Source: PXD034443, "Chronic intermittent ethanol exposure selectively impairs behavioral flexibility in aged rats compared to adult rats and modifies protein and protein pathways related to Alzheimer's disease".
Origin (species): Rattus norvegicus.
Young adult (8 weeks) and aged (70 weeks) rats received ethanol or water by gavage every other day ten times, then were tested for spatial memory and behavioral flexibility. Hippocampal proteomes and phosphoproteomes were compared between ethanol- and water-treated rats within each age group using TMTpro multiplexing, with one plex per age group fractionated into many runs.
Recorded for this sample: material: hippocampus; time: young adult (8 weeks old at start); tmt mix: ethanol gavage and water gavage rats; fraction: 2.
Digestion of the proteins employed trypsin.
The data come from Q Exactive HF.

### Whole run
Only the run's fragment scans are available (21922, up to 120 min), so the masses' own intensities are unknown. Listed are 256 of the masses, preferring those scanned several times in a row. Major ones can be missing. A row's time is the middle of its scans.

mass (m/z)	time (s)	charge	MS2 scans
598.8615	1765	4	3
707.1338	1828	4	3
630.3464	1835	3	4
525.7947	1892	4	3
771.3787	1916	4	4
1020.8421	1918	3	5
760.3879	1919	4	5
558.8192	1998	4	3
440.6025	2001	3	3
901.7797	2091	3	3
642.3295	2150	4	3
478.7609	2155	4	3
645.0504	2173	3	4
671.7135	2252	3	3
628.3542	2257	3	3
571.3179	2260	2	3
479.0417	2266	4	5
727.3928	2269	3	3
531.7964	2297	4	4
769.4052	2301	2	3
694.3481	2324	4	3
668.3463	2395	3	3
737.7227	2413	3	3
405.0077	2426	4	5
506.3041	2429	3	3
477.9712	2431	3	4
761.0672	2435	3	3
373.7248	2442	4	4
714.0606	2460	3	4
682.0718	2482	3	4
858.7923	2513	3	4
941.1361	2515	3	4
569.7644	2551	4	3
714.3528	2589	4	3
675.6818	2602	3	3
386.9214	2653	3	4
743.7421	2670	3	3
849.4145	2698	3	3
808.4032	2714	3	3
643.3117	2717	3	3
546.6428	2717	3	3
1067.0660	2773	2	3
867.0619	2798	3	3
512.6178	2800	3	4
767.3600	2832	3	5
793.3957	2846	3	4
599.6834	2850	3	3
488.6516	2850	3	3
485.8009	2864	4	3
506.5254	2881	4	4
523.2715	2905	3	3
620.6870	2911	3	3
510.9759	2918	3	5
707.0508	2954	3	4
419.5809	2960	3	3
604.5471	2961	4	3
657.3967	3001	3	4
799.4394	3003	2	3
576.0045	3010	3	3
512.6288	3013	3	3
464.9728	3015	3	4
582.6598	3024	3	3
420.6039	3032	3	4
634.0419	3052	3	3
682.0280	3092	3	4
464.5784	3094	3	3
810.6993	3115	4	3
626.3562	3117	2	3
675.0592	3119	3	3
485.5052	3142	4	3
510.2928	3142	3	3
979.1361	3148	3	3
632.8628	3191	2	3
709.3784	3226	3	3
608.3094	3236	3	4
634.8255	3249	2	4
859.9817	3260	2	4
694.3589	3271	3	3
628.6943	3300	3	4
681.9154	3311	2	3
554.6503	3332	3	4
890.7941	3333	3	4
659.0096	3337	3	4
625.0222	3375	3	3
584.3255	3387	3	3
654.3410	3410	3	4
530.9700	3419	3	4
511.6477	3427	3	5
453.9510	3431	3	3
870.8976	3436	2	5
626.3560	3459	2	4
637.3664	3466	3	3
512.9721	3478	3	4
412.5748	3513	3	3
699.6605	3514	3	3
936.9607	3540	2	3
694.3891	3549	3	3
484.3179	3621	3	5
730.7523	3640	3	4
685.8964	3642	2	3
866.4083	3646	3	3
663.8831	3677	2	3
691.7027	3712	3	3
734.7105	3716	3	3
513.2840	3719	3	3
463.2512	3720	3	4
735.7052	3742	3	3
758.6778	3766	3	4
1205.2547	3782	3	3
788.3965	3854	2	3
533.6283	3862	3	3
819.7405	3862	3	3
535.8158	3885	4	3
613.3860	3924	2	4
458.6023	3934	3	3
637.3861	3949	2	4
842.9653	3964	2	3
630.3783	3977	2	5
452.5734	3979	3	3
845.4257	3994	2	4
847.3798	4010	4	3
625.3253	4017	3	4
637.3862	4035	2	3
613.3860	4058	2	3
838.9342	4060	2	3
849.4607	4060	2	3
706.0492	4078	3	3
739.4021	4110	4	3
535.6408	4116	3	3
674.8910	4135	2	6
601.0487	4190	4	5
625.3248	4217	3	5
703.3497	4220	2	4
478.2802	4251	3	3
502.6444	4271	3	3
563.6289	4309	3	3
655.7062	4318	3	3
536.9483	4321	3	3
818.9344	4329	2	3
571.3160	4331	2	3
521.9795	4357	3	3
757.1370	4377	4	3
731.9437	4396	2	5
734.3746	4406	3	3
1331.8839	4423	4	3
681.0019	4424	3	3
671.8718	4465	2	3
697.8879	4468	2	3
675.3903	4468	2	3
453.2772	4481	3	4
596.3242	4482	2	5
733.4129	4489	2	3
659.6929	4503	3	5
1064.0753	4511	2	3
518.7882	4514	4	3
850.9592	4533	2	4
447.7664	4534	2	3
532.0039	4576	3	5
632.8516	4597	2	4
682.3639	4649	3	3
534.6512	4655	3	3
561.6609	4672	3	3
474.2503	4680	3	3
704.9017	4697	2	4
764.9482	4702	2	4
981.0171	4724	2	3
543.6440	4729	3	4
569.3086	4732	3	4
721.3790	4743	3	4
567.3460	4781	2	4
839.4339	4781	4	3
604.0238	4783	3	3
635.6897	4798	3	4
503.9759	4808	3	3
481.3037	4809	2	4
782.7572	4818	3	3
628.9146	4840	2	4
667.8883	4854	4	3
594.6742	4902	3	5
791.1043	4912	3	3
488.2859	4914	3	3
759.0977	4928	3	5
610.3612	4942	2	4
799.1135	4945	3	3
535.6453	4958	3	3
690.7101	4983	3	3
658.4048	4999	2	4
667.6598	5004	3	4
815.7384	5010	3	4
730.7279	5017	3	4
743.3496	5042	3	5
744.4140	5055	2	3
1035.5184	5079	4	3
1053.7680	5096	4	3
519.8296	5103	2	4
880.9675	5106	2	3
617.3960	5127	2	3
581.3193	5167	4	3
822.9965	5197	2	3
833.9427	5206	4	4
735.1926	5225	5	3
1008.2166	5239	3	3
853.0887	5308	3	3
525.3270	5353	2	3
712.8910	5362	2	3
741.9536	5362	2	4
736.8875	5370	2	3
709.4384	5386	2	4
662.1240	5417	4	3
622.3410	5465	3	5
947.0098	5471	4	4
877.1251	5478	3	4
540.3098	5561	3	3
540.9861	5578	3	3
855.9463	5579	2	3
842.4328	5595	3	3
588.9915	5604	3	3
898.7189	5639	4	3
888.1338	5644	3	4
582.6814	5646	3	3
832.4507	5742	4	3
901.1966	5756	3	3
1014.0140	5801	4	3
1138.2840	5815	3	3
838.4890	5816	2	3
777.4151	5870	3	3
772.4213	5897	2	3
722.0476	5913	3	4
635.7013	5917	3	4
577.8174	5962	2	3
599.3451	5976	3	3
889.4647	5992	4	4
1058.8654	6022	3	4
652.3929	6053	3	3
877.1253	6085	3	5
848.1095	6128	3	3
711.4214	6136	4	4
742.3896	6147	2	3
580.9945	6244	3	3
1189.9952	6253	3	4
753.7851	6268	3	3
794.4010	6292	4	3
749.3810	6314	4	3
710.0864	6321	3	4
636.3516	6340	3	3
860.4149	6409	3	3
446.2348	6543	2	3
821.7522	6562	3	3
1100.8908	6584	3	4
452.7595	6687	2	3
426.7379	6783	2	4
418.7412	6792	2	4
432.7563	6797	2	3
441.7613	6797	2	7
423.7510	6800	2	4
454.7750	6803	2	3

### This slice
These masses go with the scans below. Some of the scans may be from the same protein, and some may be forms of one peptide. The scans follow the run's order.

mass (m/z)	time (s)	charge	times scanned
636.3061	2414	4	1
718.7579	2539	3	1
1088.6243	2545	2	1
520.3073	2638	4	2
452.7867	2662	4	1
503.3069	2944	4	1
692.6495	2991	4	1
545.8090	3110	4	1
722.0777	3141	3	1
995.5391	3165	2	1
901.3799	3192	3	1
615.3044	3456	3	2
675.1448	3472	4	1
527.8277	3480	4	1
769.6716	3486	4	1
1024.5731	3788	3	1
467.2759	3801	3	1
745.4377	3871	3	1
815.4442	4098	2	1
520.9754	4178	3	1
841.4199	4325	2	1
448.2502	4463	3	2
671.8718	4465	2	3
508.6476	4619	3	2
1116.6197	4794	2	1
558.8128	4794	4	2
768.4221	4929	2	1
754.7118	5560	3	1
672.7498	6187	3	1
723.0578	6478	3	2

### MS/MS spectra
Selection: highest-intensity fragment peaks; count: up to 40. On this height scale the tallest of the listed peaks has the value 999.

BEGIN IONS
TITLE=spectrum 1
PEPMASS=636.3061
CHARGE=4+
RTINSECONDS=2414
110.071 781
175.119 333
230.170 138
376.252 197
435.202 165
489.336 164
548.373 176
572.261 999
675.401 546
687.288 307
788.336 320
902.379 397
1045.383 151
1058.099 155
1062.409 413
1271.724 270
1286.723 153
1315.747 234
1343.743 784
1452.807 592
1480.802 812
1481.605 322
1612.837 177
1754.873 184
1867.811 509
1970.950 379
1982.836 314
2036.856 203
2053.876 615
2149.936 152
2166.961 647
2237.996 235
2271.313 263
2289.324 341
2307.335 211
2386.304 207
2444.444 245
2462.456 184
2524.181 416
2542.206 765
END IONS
Top candidate: (+304.21)-ALADVMRPQGHC(+57.02)NTDHMER (0.99)
Annotated peaks:
  110.071 imm(H)
  175.119 y1
  376.252 b1
  435.202 y3
  489.336 b2
  572.261 y4
  675.401 b4
  687.288 y5
  788.336 y6
  902.379 y7
  1045.383 y8-NH3
  1062.409 y8
  1286.723 b9
  1315.747 a10
  1343.743 b10
  1452.807 a11
  1480.802 b11
  1481.605 y12
  1754.873 b13
  1867.811 y15
  1970.950 b15
  1982.836 y16
  2036.856 y17-NH3
  2053.876 y17
  2149.936 y18-NH3
  2166.961 y18
  2542.206 precursor

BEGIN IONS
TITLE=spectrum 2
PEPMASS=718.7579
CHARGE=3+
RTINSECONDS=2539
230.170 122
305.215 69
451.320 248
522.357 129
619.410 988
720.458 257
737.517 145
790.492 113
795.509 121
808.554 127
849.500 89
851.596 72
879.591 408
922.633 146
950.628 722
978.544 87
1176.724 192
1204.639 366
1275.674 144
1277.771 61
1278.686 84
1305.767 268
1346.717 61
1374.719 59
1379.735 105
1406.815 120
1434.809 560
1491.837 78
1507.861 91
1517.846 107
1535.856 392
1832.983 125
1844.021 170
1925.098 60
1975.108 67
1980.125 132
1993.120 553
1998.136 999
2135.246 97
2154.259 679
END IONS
Top candidate: (+304.21)-K(+304.21)AAAPEEETPAK(+304.21) (0.99)
Annotated peaks:
  305.215 tag ion
  451.320 y1
  522.357 y2
  619.410 y3
  720.458 y4
  737.517 b1
  808.554 b2
  849.500 y5
  851.596 a3
  879.591 b3
  922.633 a4
  950.628 b4
  978.544 y6
  1176.724 b6
  1204.639 y8
  1275.674 y9
  1277.771 a7
  1305.767 b7
  1346.717 y10
  1406.815 a8
  1434.809 b8
  1507.861 a9
  1517.846 b9-H2O
  1535.856 b9
  2154.259 precursor

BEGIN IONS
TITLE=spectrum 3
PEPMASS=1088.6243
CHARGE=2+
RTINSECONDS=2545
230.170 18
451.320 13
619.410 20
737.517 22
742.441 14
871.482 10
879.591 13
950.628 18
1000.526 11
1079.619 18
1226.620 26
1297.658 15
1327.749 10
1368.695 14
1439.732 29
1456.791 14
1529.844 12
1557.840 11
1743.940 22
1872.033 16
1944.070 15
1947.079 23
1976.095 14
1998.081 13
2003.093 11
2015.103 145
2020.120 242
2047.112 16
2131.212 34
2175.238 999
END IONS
Top candidate: (+304.21)-K(+304.21)AAAPEEETPAK(+304.21) and a sodium ion in place of a proton (+21.982 Da), position not fixed by the fragments (0.40)
Annotated peaks:
  451.320 y1
  619.410 y3
  737.517 b1
  871.482 y5
  879.591 b3
  950.628 b4
  1000.526 y6
  1079.619 precursor-H2O^2
  1226.620 y8
  1297.658 y9
  1368.695 y10
  1439.732 y11
  1456.791 b8
  1529.844 a9
  1557.840 b9

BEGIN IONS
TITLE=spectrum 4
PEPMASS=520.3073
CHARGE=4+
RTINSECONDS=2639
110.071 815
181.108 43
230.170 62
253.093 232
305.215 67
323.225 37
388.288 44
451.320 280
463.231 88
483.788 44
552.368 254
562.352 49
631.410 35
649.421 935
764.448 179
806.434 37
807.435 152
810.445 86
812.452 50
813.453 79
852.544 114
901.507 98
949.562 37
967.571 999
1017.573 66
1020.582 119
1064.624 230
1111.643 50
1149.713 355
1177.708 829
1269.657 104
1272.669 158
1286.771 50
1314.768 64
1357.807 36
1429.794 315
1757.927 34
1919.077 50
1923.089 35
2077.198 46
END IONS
Top candidate: (+304.21)-K(+304.21)DDPLHDPTK(+304.21) (0.99)
Annotated peaks:
  110.071 imm(H)
  253.093 internal HD
  305.215 tag ion
  451.320 y1
  463.231 internal DPLH
  552.368 y2
  631.410 y3-H2O
  649.421 y3
  764.448 y4
  852.544 b2
  901.507 y5
  949.562 b3-H2O
  967.571 b3
  1064.624 b4
  1111.643 y7
  1149.713 a5
  1177.708 b5
  1286.771 a6
  1314.768 b6
  1429.794 b7

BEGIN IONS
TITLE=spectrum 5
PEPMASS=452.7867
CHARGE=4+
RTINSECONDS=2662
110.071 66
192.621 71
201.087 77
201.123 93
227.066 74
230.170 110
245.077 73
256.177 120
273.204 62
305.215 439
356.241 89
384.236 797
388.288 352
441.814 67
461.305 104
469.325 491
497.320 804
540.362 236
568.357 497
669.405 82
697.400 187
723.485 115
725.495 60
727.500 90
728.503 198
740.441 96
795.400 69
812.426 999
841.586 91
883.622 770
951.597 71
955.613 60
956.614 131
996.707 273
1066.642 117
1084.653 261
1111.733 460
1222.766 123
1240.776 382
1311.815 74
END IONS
Top candidate: RVQLAEDLK(+304.21)K(+304.21) (0.99)
Annotated peaks:
  192.621 b3^2
  201.087 internal AE
  227.066 internal ED-H2O
  245.077 internal ED
  256.177 b2
  305.215 tag ion
  356.241 a3
  384.236 b3
  469.325 a4
  497.320 b4
  540.362 a5
  568.357 b5
  669.405 a6
  697.400 b6
  795.400 b7-NH3
  812.426 b7
  883.622 y2
  996.707 y3
  1111.733 y4
  1222.766 y5-H2O
  1240.776 y5
  1311.815 y6

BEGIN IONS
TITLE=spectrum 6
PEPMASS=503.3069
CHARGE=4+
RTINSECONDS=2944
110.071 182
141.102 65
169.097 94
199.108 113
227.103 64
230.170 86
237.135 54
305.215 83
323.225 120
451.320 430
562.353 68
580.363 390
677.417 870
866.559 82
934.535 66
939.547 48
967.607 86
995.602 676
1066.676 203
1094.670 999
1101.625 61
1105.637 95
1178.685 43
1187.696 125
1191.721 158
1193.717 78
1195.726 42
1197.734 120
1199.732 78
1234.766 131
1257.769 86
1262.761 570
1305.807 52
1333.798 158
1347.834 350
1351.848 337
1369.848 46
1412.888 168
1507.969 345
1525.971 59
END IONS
Top candidate: (+304.21)-K(+304.21)EEVPAAPEK(+304.21) (0.99)
Annotated peaks:
  141.102 internal PA-CO
  169.097 internal PA
  199.108 internal PE-CO
  227.103 internal PE
  305.215 tag ion
  451.320 y1
  562.353 y2-H2O
  580.363 y2
  677.417 y3
  866.559 b2
  967.607 a3
  995.602 b3
  1066.676 a4
  1094.670 b4
  1191.721 b5
  1234.766 a6
  1262.761 b6
  1305.807 a7
  1333.798 b7

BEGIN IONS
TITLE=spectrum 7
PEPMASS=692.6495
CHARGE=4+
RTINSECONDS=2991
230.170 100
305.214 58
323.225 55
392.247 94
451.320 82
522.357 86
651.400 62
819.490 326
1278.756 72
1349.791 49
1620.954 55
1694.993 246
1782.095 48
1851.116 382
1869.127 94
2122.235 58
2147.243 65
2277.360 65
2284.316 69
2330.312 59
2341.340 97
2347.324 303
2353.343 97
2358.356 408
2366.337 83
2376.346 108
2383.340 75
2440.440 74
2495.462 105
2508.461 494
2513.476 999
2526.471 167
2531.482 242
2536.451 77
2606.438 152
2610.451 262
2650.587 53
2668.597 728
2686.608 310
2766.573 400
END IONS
Top candidate: (+304.21)-SPVK(+304.21)EEAK(+304.21)S(+79.97)PAEAK(+304.21) (0.99)
Annotated peaks:
  305.214 tag ion
  392.247 b1
  451.320 y1
  522.357 y2
  651.400 y3
  819.490 y5
  1278.756 b6
  1349.791 b7
  1782.095 b8
  1851.116 b9-H3PO4
  2376.346 y13

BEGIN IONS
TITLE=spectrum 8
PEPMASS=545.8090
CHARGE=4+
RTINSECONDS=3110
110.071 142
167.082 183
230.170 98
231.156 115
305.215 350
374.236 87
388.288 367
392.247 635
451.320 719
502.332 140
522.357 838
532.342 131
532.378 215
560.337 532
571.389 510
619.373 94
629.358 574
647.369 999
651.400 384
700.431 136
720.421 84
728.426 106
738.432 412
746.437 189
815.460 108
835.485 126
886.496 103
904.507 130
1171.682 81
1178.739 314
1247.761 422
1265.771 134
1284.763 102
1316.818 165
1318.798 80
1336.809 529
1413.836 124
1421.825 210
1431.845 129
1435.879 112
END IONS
Top candidate: (+304.21)-SPASVK(+304.21)S(+79.97)PSEAK(+304.21) (0.99)
Annotated peaks:
  305.215 tag ion
  392.247 b1
  451.320 y1
  522.357 y2
  532.342 a3
  532.378 internal VK(+304.21)
  560.337 b3
  619.373 a4
  629.358 b4-H2O
  647.369 b4
  651.400 y3
  720.421 y4-H2O
  728.426 b5-H2O
  738.432 y4
  746.437 b5
  835.485 y5
  904.507 y6-H3PO4
  1178.739 b6
  1247.761 b7-H3PO4
  1336.809 y7-H3PO4
  1431.845 b9-H3PO4
  1435.879 y8-H3PO4

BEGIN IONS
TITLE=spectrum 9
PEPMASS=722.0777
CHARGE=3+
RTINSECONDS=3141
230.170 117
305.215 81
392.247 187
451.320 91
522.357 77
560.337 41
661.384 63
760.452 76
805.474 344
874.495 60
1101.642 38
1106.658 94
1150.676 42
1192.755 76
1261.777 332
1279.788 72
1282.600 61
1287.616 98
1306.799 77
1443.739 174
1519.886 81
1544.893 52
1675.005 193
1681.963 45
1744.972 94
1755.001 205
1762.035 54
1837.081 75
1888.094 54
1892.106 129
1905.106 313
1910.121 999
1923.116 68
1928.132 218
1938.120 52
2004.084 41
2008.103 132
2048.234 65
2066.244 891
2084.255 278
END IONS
Top candidate: (+304.21)-SPATVK(+304.21)S(+79.97)PGEAK(+304.21) (0.99)
Annotated peaks:
  305.215 tag ion
  392.247 b1
  451.320 y1
  522.357 y2
  560.337 b3
  661.384 b4
  760.452 b5
  805.474 y5
  874.495 y6-H3PO4
  1192.755 b6
  1261.777 b7-H3PO4
  1306.799 y7-H3PO4
  1544.893 b10-H3PO4
  1675.005 y11-H3PO4

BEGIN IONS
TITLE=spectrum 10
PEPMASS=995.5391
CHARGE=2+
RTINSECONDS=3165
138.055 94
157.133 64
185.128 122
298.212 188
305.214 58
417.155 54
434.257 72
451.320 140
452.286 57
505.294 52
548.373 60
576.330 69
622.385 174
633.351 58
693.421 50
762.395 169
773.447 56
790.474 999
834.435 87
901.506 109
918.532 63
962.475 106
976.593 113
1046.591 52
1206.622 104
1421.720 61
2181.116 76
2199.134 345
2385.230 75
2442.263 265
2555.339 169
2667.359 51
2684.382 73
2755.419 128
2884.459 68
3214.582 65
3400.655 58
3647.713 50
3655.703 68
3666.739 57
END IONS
Top candidate: ALLVTASQC(+57.02)QQPAGNK(+304.21) (0.99)
Annotated peaks:
  157.133 a2
  185.128 b2
  298.212 b3
  305.214 tag ion
  417.155 internal QC(+57.02)Q
  451.320 y1
  622.385 y3
  693.421 y4
  773.447 y5-NH3
  790.474 y5
  901.506 y6-NH3
  918.532 y6
  1046.591 y7
  1206.622 y8
  1421.720 y10

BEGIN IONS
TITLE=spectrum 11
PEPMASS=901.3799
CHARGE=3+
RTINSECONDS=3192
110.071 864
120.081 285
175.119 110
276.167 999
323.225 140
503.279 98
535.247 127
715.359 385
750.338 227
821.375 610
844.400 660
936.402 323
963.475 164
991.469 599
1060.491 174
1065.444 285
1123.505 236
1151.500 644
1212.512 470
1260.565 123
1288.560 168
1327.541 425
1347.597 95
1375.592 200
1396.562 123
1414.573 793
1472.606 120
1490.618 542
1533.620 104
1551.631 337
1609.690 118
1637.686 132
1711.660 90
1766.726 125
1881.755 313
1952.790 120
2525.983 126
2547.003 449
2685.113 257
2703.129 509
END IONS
Top candidate: (+304.21)-Q(-17.03)SPDEFC(+57.02)HSDFEDASQGSDTR (0.70)
Annotated peaks:
  110.071 imm(H)
  120.081 imm(F)
  175.119 y1
  276.167 y2
  503.279 b2
  535.247 y5
  715.359 b4
  750.338 y7
  821.375 y8
  844.400 b5
  936.402 y9
  963.475 a6
  991.469 b6
  1065.444 y10
  1123.505 a7
  1151.500 b7
  1212.512 y11
  1260.565 a8
  1288.560 b8
  1327.541 y12
  1347.597 a9
  1375.592 b9
  1396.562 y13-H2O
  1414.573 y13
  1472.606 b10-H2O
  1490.618 b10
  1533.620 y14-H2O
  1551.631 y14
  1609.690 a11
  1637.686 b11
  1711.660 y15
  1766.726 b12
  1881.755 b13
  1952.790 b14

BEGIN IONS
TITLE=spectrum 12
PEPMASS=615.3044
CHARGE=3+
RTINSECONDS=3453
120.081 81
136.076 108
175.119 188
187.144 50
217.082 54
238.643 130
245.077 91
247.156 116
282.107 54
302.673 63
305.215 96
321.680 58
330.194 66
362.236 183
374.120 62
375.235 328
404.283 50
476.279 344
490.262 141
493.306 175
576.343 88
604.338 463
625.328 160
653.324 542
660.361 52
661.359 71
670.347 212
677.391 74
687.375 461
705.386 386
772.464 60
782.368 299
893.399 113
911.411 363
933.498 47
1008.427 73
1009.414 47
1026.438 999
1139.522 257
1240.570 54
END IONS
Top candidate: (+304.21)-GNQTIDEEYDSIR (0.99)
Annotated peaks:
  136.076 imm(Y)
  175.119 y1
  217.082 internal DE-CO
  245.077 internal DE
  305.215 tag ion
  362.236 b1
  374.120 internal DEE
  375.235 y3
  476.279 b2
  490.262 y4
  576.343 a3
  604.338 b3
  653.324 y5
  677.391 a4
  687.375 b4-H2O
  705.386 b4
  782.368 y6
  893.399 y7-H2O
  911.411 y7
  933.498 b6
  1008.427 y8-H2O
  1009.414 y8-NH3
  1026.438 y8
  1139.522 y9
  1240.570 y10

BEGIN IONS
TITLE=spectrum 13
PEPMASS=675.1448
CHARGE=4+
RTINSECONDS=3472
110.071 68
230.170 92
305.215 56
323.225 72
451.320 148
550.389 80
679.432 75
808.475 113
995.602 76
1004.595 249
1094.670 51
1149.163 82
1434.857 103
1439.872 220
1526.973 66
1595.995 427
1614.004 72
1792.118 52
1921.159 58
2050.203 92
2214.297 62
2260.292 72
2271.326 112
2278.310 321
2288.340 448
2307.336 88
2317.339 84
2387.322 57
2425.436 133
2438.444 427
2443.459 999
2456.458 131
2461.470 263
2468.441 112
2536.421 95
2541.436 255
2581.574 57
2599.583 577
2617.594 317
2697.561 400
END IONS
Top candidate: (+304.21)-K(+304.21)EEVK(+304.21)S(+79.97)PVEEVK(+304.21) (0.99)
Annotated peaks:
  305.215 tag ion
  451.320 y1
  550.389 y2
  679.432 y3
  808.475 y4
  995.602 b3
  1004.595 y6
  1094.670 b4
  1526.973 b5
  1595.995 b6-H3PO4
  1792.118 b8-H3PO4
  1921.159 b9-H3PO4
  2050.203 b10-H3PO4
  2697.561 precursor

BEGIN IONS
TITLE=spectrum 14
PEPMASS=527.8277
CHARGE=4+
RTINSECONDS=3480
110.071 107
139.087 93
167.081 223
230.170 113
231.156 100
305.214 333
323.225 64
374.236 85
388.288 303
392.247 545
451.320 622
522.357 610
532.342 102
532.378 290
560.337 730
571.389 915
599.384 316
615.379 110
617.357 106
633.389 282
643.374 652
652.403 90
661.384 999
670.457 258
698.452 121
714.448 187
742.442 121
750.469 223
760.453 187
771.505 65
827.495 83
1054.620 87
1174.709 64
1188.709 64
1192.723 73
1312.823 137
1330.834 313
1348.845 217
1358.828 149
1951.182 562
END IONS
Top candidate: (+304.21)-SPATVK(+304.21)SPVE(-18.01)AK(+304.21) (0.65) / (+304.21)-SPATVK(+304.21)S(-18.01)PVEAK(+304.21) (0.25)
Annotated peaks under the best match:
  305.214 tag ion
  392.247 b1
  451.320 y1
  522.357 y2
  532.342 a3
  532.378 internal VK(+304.21)
  560.337 b3
  615.379 y3-H2O
  633.389 y3
  643.374 b4-H2O
  661.384 b4
  714.448 y4-H2O
  742.442 b5-H2O
  760.453 b5
  1330.834 y7-H2O
  1348.845 y7
  1358.828 b8-H2O

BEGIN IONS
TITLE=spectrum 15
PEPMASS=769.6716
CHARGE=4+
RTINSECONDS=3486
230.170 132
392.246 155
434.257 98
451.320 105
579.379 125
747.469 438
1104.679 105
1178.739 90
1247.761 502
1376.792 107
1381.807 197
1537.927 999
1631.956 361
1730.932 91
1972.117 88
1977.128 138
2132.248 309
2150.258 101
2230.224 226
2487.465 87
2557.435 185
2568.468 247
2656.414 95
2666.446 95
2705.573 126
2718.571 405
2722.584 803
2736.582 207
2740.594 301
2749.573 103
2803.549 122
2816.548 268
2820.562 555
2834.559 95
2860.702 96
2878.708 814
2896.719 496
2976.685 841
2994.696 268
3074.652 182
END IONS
Relative to scan 8, the neutral mass is about 895.45 Da heavier. Shared peaks include scan 8's b1, b6 and y1. Shifted by that mass: that scan's y5 to 1730.932 (y11 here).
Top candidate: (+304.21)-SPASVK(+304.21)S(+79.97)PSEAK(+304.21)S(+79.97)PAGAK(+304.21) (0.80) / (+304.21)-SPASVK(+304.21)S(+79.97)PS(+79.97)EAK(+304.21)SPAGAK(+304.21) (0.05)
Annotated peaks under the best match:
  392.246 b1
  451.320 y1
  579.379 y3
  747.469 y5
  1178.739 b6
  1247.761 b7-H3PO4
  1730.932 y11

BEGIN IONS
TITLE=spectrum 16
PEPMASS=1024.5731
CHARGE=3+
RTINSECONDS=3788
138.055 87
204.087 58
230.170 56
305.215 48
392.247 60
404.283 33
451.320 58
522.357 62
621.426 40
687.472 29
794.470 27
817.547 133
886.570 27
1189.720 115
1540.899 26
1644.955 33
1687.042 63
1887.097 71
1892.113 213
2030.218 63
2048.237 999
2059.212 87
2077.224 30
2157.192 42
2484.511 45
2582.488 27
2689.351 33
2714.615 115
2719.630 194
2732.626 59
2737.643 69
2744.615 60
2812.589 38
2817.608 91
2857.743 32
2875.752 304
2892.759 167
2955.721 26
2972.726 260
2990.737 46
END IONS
Top candidate: (+304.21)-SPAGAK(+304.21)S(+79.97)PAEAK(+304.21)S(+79.97)PVVAK(+304.21) (0.90)
Annotated peaks:
  305.215 tag ion
  392.247 b1
  451.320 y1
  522.357 y2
  621.426 y3
  817.547 y5
  886.570 y6-H3PO4
  1189.720 b7-H3PO4
  1687.042 y11-H3PO4
  2157.192 b13-H3PO4
  2582.488 y17-H3PO4

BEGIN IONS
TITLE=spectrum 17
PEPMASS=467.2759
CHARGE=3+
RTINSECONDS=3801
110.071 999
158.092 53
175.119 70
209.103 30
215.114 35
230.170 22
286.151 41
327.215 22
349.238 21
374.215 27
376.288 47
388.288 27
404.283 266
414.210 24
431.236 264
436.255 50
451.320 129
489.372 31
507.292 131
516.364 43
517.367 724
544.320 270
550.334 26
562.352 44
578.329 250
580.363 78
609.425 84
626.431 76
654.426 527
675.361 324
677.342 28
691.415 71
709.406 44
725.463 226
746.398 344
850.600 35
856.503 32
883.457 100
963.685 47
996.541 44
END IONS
Top candidate: (+304.21)-VLHAMLGAAGR (0.99)
Annotated peaks:
  110.071 imm(H)
  158.092 y1-NH3
  175.119 y1
  209.103 internal HA
  215.114 y2-NH3
  286.151 y3-NH3
  374.215 y4
  376.288 a1
  404.283 b1
  414.210 y5-NH3
  431.236 y5
  489.372 a2
  517.367 b2
  544.320 y6
  626.431 a3
  654.426 b3
  675.361 y7
  725.463 b4
  746.398 y8
  856.503 b5
  883.457 y9
  996.541 y10

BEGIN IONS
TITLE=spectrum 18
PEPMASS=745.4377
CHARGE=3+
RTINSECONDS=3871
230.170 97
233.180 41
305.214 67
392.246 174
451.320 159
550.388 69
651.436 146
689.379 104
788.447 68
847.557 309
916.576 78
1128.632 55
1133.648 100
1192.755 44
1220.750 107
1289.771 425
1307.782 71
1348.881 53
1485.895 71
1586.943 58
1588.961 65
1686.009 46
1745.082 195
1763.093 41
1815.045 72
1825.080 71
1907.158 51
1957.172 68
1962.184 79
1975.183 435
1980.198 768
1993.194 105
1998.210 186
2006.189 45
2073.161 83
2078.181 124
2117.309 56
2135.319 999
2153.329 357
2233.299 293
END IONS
Top candidate: (+304.21)-SPAEVK(+304.21)S(+79.97)PVTVK(+304.21) (0.99)
Annotated peaks:
  305.214 tag ion
  392.246 b1
  451.320 y1
  550.388 y2
  651.436 y3
  689.379 b4
  788.447 b5
  847.557 y5
  916.576 y6-H3PO4
  1192.755 a6
  1220.750 b6
  1289.771 b7-H3PO4
  1348.881 y7-H3PO4
  1485.895 b9-H3PO4
  1586.943 b10-H3PO4
  1686.009 b11-H3PO4
  1745.082 y11-H3PO4

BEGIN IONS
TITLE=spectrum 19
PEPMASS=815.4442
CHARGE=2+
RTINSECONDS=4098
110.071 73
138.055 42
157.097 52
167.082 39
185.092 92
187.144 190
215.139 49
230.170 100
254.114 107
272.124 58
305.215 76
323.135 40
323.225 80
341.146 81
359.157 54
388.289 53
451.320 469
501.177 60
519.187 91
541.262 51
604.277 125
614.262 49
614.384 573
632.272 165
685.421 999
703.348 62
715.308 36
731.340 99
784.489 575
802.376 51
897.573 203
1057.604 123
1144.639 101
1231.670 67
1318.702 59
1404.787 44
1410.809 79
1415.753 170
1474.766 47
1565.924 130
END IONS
Top candidate: TLPSSSC(+57.02)LVAYK(+304.21) (0.99)
Annotated peaks:
  157.097 internal PS-CO
  167.082 internal PS-H2O
  185.092 internal PS
  187.144 a2
  215.139 b2
  254.114 internal PSS-H2O
  272.124 internal PSS
  305.215 tag ion
  359.157 internal PSSS
  451.320 y1
  519.187 internal PSSSC(+57.02)
  614.384 y2
  632.272 internal PSSSC(+57.02)L
  685.421 y3
  715.308 b7-H2O
  784.489 y4
  897.573 y5
  1057.604 y6
  1144.639 y7
  1231.670 y8
  1318.702 y9
  1415.753 y10

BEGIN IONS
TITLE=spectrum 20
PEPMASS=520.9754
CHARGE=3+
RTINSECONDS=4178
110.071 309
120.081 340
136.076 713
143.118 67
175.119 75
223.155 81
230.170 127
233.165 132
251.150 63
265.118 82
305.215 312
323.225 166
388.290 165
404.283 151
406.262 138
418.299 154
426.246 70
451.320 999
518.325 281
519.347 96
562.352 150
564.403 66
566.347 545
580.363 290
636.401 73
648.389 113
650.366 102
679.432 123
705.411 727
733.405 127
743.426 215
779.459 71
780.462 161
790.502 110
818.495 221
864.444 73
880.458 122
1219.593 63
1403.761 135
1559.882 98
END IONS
Top candidate: (+304.21)-TIEGIYEK(+304.21) (0.99)
Annotated peaks:
  136.076 imm(Y)
  305.215 tag ion
  406.262 b1
  451.320 y1
  519.347 b2
  562.352 y2-H2O
  580.363 y2
  648.389 b3
  705.411 b4
  743.426 y3
  790.502 a5
  818.495 b5

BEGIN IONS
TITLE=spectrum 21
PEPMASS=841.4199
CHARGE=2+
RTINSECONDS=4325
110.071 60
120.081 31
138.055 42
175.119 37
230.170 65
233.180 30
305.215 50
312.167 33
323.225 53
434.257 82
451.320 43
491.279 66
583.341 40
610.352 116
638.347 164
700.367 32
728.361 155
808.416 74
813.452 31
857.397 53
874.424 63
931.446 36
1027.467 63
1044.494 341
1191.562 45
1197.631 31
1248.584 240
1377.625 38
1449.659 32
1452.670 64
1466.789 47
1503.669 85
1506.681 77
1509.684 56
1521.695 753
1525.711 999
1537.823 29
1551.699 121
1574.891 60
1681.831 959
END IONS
Top candidate: (+304.21)-EGFP(+15.99)GPPGFM(+15.99)GPR (0.50) / (+304.21)-EGFP(+15.99)GPP(+15.99)GFMGPR (0.20)
Annotated peaks under the best match:
  120.081 imm(F)
  175.119 y1
  305.215 tag ion
  312.167 y3-NH3
  434.257 b1
  491.279 b2
  610.352 a3
  638.347 b3
  808.416 b5
  857.397 y8-NH3
  874.424 y8
  931.446 y9
  1027.467 y10-NH3
  1044.494 y10
  1191.562 y11
  1248.584 y12
  1681.831 precursor

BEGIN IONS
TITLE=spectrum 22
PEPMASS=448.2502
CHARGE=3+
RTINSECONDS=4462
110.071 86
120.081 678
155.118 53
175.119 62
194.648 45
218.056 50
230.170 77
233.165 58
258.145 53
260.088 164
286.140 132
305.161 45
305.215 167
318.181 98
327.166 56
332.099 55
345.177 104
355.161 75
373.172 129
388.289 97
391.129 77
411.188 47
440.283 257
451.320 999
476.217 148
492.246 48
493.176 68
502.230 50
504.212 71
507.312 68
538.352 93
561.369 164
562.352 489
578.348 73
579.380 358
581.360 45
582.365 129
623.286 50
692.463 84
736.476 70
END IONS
Top candidate: MSDGLFLQK(+304.21) (0.99)
Annotated peaks:
  120.081 imm(F)
  260.088 internal SDG
  286.140 internal DGL
  305.215 tag ion
  318.181 internal GLF
  373.172 internal SDGL
  391.129 b4
  451.320 y1
  476.217 a5
  504.212 b5
  561.369 y2-H2O
  562.352 y2-NH3
  579.380 y2
  692.463 y3

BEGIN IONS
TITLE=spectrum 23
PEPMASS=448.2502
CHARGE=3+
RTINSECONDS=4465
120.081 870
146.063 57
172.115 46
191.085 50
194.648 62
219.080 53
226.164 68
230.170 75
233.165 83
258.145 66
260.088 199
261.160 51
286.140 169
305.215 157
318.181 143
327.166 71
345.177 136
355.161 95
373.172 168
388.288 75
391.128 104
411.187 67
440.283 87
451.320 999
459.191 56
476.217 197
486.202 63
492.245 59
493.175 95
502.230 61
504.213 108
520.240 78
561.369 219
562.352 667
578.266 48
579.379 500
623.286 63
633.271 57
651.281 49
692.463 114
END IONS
Same precursor as scan 22 and at about the same time. The peaks in common include that scan's b4, b5, y1, y2 and y3.
Top candidate: MSDGLFLQK(+304.21) (0.99)
Annotated peaks:
  120.081 imm(F)
  191.085 a2
  219.080 b2
  226.164 y1^2
  233.165 internal LF-CO
  260.088 internal SDG
  261.160 internal LF
  286.140 internal DGL
  305.215 tag ion
  318.181 internal GLF
  373.172 internal SDGL
  391.128 b4
  451.320 y1
  476.217 a5
  486.202 b5-H2O
  504.213 b5
  561.369 y2-H2O
  562.352 y2-NH3
  579.379 y2
  623.286 a6
  633.271 b6-H2O
  651.281 b6
  692.463 y3

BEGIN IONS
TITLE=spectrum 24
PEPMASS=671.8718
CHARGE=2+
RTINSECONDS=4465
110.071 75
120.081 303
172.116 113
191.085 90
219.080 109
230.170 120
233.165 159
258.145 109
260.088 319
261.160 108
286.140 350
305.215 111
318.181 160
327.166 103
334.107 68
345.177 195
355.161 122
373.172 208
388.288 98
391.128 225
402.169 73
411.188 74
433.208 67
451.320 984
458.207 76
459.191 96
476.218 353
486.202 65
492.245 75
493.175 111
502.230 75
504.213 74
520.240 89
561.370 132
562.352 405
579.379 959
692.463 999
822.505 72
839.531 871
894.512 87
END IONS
Same neutral mass as scan 22, in a different charge state and at about the same time. Shared peaks include scan 22's b4, b5, y1, y2 and y3.
Top candidate: MSDGLFLQK(+304.21) (0.99)
Annotated peaks:
  120.081 imm(F)
  191.085 a2
  219.080 b2
  233.165 internal LF-CO
  260.088 internal SDG
  261.160 internal LF
  286.140 internal DGL
  305.215 tag ion
  318.181 internal GLF
  334.107 b3
  373.172 internal SDGL
  391.128 b4
  433.208 internal DGLF
  451.320 y1
  476.218 a5
  486.202 b5-H2O
  504.213 b5
  561.370 y2-H2O
  562.352 y2-NH3
  579.379 y2
  692.463 y3
  822.505 y4-NH3
  839.531 y4

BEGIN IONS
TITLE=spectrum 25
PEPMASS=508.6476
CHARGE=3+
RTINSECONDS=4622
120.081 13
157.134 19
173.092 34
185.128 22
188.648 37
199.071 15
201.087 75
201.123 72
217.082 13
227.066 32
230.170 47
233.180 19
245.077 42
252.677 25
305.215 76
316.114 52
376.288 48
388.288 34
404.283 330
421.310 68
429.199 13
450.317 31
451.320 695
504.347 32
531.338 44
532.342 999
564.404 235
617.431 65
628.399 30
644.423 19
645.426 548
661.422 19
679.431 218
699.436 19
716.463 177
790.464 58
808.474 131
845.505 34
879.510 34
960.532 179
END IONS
Top candidate: (+304.21)-VQLAEDLK(+304.21) (0.99)
Annotated peaks:
  157.134 internal LA-CO
  173.092 internal AE-CO
  185.128 internal LA
  201.087 internal AE
  217.082 internal ED-CO
  227.066 internal ED-H2O
  245.077 internal ED
  305.215 tag ion
  316.114 internal AED
  376.288 a1
  404.283 b1
  429.199 internal LAED
  451.320 y1
  504.347 a2
  532.342 b2
  564.404 y2
  617.431 a3
  628.399 b3-NH3
  645.426 b3
  661.422 y3-H2O
  679.431 y3
  699.436 b4-NH3
  716.463 b4
  790.464 y4-H2O
  808.474 y4
  845.505 b5
  879.510 y5
  960.532 b6

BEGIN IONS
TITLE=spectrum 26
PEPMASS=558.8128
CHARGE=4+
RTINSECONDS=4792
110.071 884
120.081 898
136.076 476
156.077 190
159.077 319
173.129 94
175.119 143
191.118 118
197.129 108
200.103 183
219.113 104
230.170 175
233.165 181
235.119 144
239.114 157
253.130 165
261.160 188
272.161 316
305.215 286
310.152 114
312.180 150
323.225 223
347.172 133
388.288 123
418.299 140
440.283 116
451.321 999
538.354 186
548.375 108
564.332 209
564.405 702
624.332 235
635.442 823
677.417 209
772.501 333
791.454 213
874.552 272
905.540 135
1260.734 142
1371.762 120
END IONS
Top candidate: SALFAQINQGESITHALK(+304.21) (0.90)
Annotated peaks:
  110.071 imm(H)
  120.081 imm(F)
  159.077 b2
  191.118 internal FA-CO
  200.103 internal AQ
  219.113 internal FA
  233.165 internal LF-CO
  239.114 internal TH
  261.160 internal LF
  272.161 b3
  305.215 tag ion
  310.152 internal THA
  347.172 internal FAQ
  451.321 y1
  564.405 y2
  635.442 y3
  772.501 y4

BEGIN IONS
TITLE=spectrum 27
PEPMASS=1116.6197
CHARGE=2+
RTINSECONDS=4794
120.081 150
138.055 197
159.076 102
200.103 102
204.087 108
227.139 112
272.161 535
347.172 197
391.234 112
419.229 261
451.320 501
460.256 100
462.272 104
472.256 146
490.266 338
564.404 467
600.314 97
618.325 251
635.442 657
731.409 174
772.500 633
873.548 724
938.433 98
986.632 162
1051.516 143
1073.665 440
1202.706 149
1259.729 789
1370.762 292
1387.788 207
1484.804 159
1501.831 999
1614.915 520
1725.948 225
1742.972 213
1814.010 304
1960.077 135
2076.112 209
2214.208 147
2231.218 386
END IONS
The same neutral mass as scan 26, at another charge and at about the same time. The peaks in common include scan 26's b2, b3, y1, y2, y3 and y4.
Top candidate: SALFAQINQGESITHALK(+304.21) (0.99)
Annotated peaks:
  120.081 imm(F)
  159.076 b2
  200.103 internal AQ
  272.161 b3
  347.172 internal FAQ
  391.234 a4
  419.229 b4
  451.320 y1
  460.256 internal LFAQ
  462.272 a5
  472.256 b5-H2O
  490.266 b5
  564.404 y2
  600.314 b6-H2O
  618.325 b6
  635.442 y3
  731.409 b7
  772.500 y4
  873.548 y5
  986.632 y6
  1073.665 y7
  1202.706 y8
  1259.729 y9
  1370.762 y10-NH3
  1387.788 y10
  1484.804 y11-NH3
  1501.831 y11
  1614.915 y12
  1725.948 y13-NH3
  1742.972 y13
  1814.010 y14

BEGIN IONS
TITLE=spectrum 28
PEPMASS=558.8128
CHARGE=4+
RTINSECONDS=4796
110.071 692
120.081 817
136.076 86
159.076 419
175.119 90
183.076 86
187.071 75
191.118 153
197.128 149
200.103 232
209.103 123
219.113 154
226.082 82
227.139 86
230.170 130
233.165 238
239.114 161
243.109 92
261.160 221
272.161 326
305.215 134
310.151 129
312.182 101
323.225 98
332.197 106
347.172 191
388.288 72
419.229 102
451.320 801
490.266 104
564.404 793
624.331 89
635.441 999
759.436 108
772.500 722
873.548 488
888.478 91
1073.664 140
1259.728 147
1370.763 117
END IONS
Same precursor as scan 26 and at about the same time. Recurring here: scan 26's b2, b3, y1, y2, y3 and y4.
Top candidate: SALFAQINQGESITHALK(+304.21) (0.99)
Annotated peaks:
  110.071 imm(H)
  120.081 imm(F)
  159.076 b2
  187.071 internal GE
  191.118 internal FA-CO
  200.103 internal AQ
  209.103 internal HA
  219.113 internal FA
  233.165 internal LF-CO
  239.114 internal TH
  243.109 internal NQ
  261.160 internal LF
  272.161 b3
  305.215 tag ion
  310.151 internal THA
  332.197 internal ALF
  347.172 internal FAQ
  419.229 b4
  451.320 y1
  490.266 b5
  564.404 y2
  635.441 y3
  772.500 y4
  873.548 y5
  1073.664 y7
  1259.728 y9
  1370.763 y10-NH3

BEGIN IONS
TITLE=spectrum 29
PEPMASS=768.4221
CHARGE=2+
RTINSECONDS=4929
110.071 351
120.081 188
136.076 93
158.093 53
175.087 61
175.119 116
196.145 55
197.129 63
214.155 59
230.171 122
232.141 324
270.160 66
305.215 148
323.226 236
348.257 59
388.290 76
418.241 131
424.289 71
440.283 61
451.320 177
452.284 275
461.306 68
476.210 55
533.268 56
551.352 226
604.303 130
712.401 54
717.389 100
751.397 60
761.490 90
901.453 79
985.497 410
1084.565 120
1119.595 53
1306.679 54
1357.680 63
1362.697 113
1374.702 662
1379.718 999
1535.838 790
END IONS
Top candidate: (+304.21)-FVPIVAEEDGR (0.99)
Annotated peaks:
  120.081 imm(F)
  158.093 y1-NH3
  175.119 y1
  232.141 y2
  305.215 tag ion
  424.289 a1
  452.284 b1
  476.210 y4
  551.352 b2
  761.490 b4
  985.497 y9
  1084.565 y10
  1535.838 precursor

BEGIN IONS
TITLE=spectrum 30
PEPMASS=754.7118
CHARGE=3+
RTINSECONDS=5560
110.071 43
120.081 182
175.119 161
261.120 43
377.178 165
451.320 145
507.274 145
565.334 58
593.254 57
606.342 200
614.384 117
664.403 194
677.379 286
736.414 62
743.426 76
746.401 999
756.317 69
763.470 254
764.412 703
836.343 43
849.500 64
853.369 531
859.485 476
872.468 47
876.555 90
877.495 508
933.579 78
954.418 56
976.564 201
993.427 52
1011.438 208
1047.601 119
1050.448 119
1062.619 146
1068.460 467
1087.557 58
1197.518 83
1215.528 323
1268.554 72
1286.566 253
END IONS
Top candidate: (+304.21)-SDVASLVAFGGTPYTDSDR (0.99)
Annotated peaks:
  120.081 imm(F)
  175.119 y1
  377.178 y3
  507.274 b2
  593.254 y5
  606.342 b3
  677.379 b4
  736.414 a5
  746.401 b5-H2O
  756.317 y6
  764.412 b5
  836.343 y7-NH3
  849.500 a6
  853.369 y7
  859.485 b6-H2O
  877.495 b6
  954.418 y8
  976.564 b7
  993.427 y9-H2O
  1011.438 y9
  1047.601 b8
  1050.448 y10-H2O
  1068.460 y10
  1197.518 y11-H2O
  1215.528 y11
  1268.554 y12-H2O
  1286.566 y12
Likely interfering peptide: (+304.21)-M(+15.99)IVVLGEIGGTEEYK(+304.21) (3+), giving y1 451.320, b2 565.334, y2 614.384, b3 664.403, y3 743.426, b4 763.470, y4 872.468, b5 876.555, b6 933.579, b7 1062.619, y7 1087.557

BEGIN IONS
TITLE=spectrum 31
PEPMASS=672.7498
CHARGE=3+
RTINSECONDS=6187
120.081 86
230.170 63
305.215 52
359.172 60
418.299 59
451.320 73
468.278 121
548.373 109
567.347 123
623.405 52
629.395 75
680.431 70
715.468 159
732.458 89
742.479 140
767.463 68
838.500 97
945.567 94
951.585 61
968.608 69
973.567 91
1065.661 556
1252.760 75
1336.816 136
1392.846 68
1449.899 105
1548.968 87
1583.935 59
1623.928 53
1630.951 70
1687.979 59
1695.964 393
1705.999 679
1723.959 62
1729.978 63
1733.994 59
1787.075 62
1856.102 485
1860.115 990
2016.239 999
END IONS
Top candidate: none found

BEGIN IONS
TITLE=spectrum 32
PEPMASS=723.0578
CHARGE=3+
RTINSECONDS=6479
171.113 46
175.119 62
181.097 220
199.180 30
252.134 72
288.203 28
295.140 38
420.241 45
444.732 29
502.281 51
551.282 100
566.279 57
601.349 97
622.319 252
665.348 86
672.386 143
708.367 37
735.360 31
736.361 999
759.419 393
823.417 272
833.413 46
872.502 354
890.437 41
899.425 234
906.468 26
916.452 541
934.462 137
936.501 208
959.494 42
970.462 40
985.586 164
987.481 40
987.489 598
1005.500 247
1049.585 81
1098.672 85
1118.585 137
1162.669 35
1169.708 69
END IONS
Top candidate: (+304.21)-DMANPTALLLSAVMM(+15.99)LR (0.55) / (+304.21)-DMANPTALLLSAVM(+15.99)MLR (0.40)
Annotated peaks under the best match:
  171.113 internal AV
  175.119 y1
  288.203 y2
  420.241 b1
  502.281 y4-CH4SO
  551.282 b2
  566.279 y4
  601.349 y5-CH4SO
  622.319 b3
  665.348 y5
  672.386 y6-CH4SO
  708.367 a4
  736.361 b4
  759.419 y7-CH4SO
  823.417 y7
  833.413 b5
  872.502 y8-CH4SO
  906.468 a6
  916.452 b6-H2O
  934.462 b6
  936.501 y8
  985.586 y9-CH4SO
  987.489 b7-H2O
  1005.500 b7
  1049.585 y9
  1098.672 y10-CH4SO
  1118.585 b8
  1162.669 y10
  1169.708 y11-CH4SO

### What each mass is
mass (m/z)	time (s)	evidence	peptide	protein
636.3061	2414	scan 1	(+304.21)-ALADVMRPQGHC(+57.02)NTDHMER	Shisa9
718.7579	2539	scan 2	(+304.21)-K(+304.21)AAAPEEETPAK(+304.21)	Nefh
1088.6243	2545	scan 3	(+304.21)-K(+304.21)AAAPEEETPAK(+304.21) + a sodium ion in place of a proton (+21.982 Da) (site open) (only a guess)	Nefh, if the peptide is right
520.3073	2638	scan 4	(+304.21)-K(+304.21)DDPLHDPTK(+304.21)	Shisa9
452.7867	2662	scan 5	RVQLAEDLK(+304.21)K(+304.21)	Opa1
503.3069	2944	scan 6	(+304.21)-K(+304.21)EEVPAAPEK(+304.21)	Nefh
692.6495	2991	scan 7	(+304.21)-SPVK(+304.21)EEAK(+304.21)S(+79.97)PAEAK(+304.21)	Nefh
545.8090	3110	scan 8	(+304.21)-SPASVK(+304.21)S(+79.97)PSEAK(+304.21)	Nefh
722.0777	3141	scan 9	(+304.21)-SPATVK(+304.21)S(+79.97)PGEAK(+304.21)	Nefh
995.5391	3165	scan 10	ALLVTASQC(+57.02)QQPAGNK(+304.21)	Cap1
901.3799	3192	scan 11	(+304.21)-Q(-17.03)SPDEFC(+57.02)HSDFEDASQGSDTR (uncertain)	Kctd16, if the peptide is right
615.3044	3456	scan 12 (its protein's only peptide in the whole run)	(+304.21)-GNQTIDEEYDSIR	Slc2a13 (rests on one peptide)
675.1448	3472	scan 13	(+304.21)-K(+304.21)EEVK(+304.21)S(+79.97)PVEEVK(+304.21)	Nefh
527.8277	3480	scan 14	(+304.21)-SPATVK(+304.21)SPVE(-18.01)AK(+304.21) (site uncertain)	Nefh
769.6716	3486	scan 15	(+304.21)-SPASVK(+304.21)S(+79.97)PSEAK(+304.21)S(+79.97)PAGAK(+304.21) (site uncertain)	Nefh
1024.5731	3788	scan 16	(+304.21)-SPAGAK(+304.21)S(+79.97)PAEAK(+304.21)S(+79.97)PVVAK(+304.21)	Nefh
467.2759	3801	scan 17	(+304.21)-VLHAMLGAAGR	Klhl26
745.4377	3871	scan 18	(+304.21)-SPAEVK(+304.21)S(+79.97)PVTVK(+304.21)	Nefh
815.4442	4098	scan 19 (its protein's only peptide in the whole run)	TLPSSSC(+57.02)LVAYK(+304.21)	Dlgap4 (rests on one peptide)
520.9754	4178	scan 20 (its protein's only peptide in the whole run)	(+304.21)-TIEGIYEK(+304.21)	Tubgcp5 (rests on one peptide)
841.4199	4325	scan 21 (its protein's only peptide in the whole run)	(+304.21)-EGFP(+15.99)GPPGFM(+15.99)GPR (uncertain)	Col4a2, if the peptide is right (rests on one peptide)
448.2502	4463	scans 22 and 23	MSDGLFLQK(+304.21)	Idh3a
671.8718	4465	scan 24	MSDGLFLQK(+304.21)	Idh3a
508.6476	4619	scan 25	(+304.21)-VQLAEDLK(+304.21)	Opa1
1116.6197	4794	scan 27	SALFAQINQGESITHALK(+304.21)	Cap1
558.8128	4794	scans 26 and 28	SALFAQINQGESITHALK(+304.21)	Cap1
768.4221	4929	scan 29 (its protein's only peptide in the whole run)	(+304.21)-FVPIVAEEDGR	Kcnj11 (rests on one peptide)
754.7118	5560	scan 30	(+304.21)-SDVASLVAFGGTPYTDSDR	Klhl26
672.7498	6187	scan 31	unlabelled	-
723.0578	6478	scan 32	(+304.21)-DMANPTALLLSAVMM(+15.99)LR (site uncertain)	Idh3a

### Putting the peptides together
- Scans 1 and 4: 2 peptides of Shisa family member 9 (Shisa9, A0A8I6ACW8). These scans cover residues 179-188 and 230-248 of its 465 residues.
- Scans 2, 6, 7, 8, 9, 13, 14, 15, 16 and 18: 10 peptides of Neurofilament heavy polypeptide (Nefh, P16884). These scans cover residues 508-521, 588-599, 648-671, 684-713, 875-886, 950-961 and 993-1002 of its 1072 residues. Scan 3 may belong here too.
- Scans 5 and 25: 2 peptides of Dynamin-like GTPase OPA1, mitochondrial (Opa1, Q2TA68). These scans cover residues 932-941 of its 960 residues.
- Scans 10, 26, 27 and 28: 2 peptides of Adenylyl cyclase-associated protein 1 (Cap1, Q08163). These scans cover residues 84-99 and 254-271 of its 474 residues.
- Scans 17 and 30: 2 peptides of Kelch-like family member 26 (Klhl26, A0ABK0LIM8). These scans cover residues 332-350 and 525-535 of its 641 residues.
- Scans 22, 23, 24 and 32: 2 peptides of Isocitrate dehydrogenase [NAD] subunit alpha, mitochondrial (Idh3a, Q99NA5). These scans cover residues 206-214 and 300-316 of its 366 residues.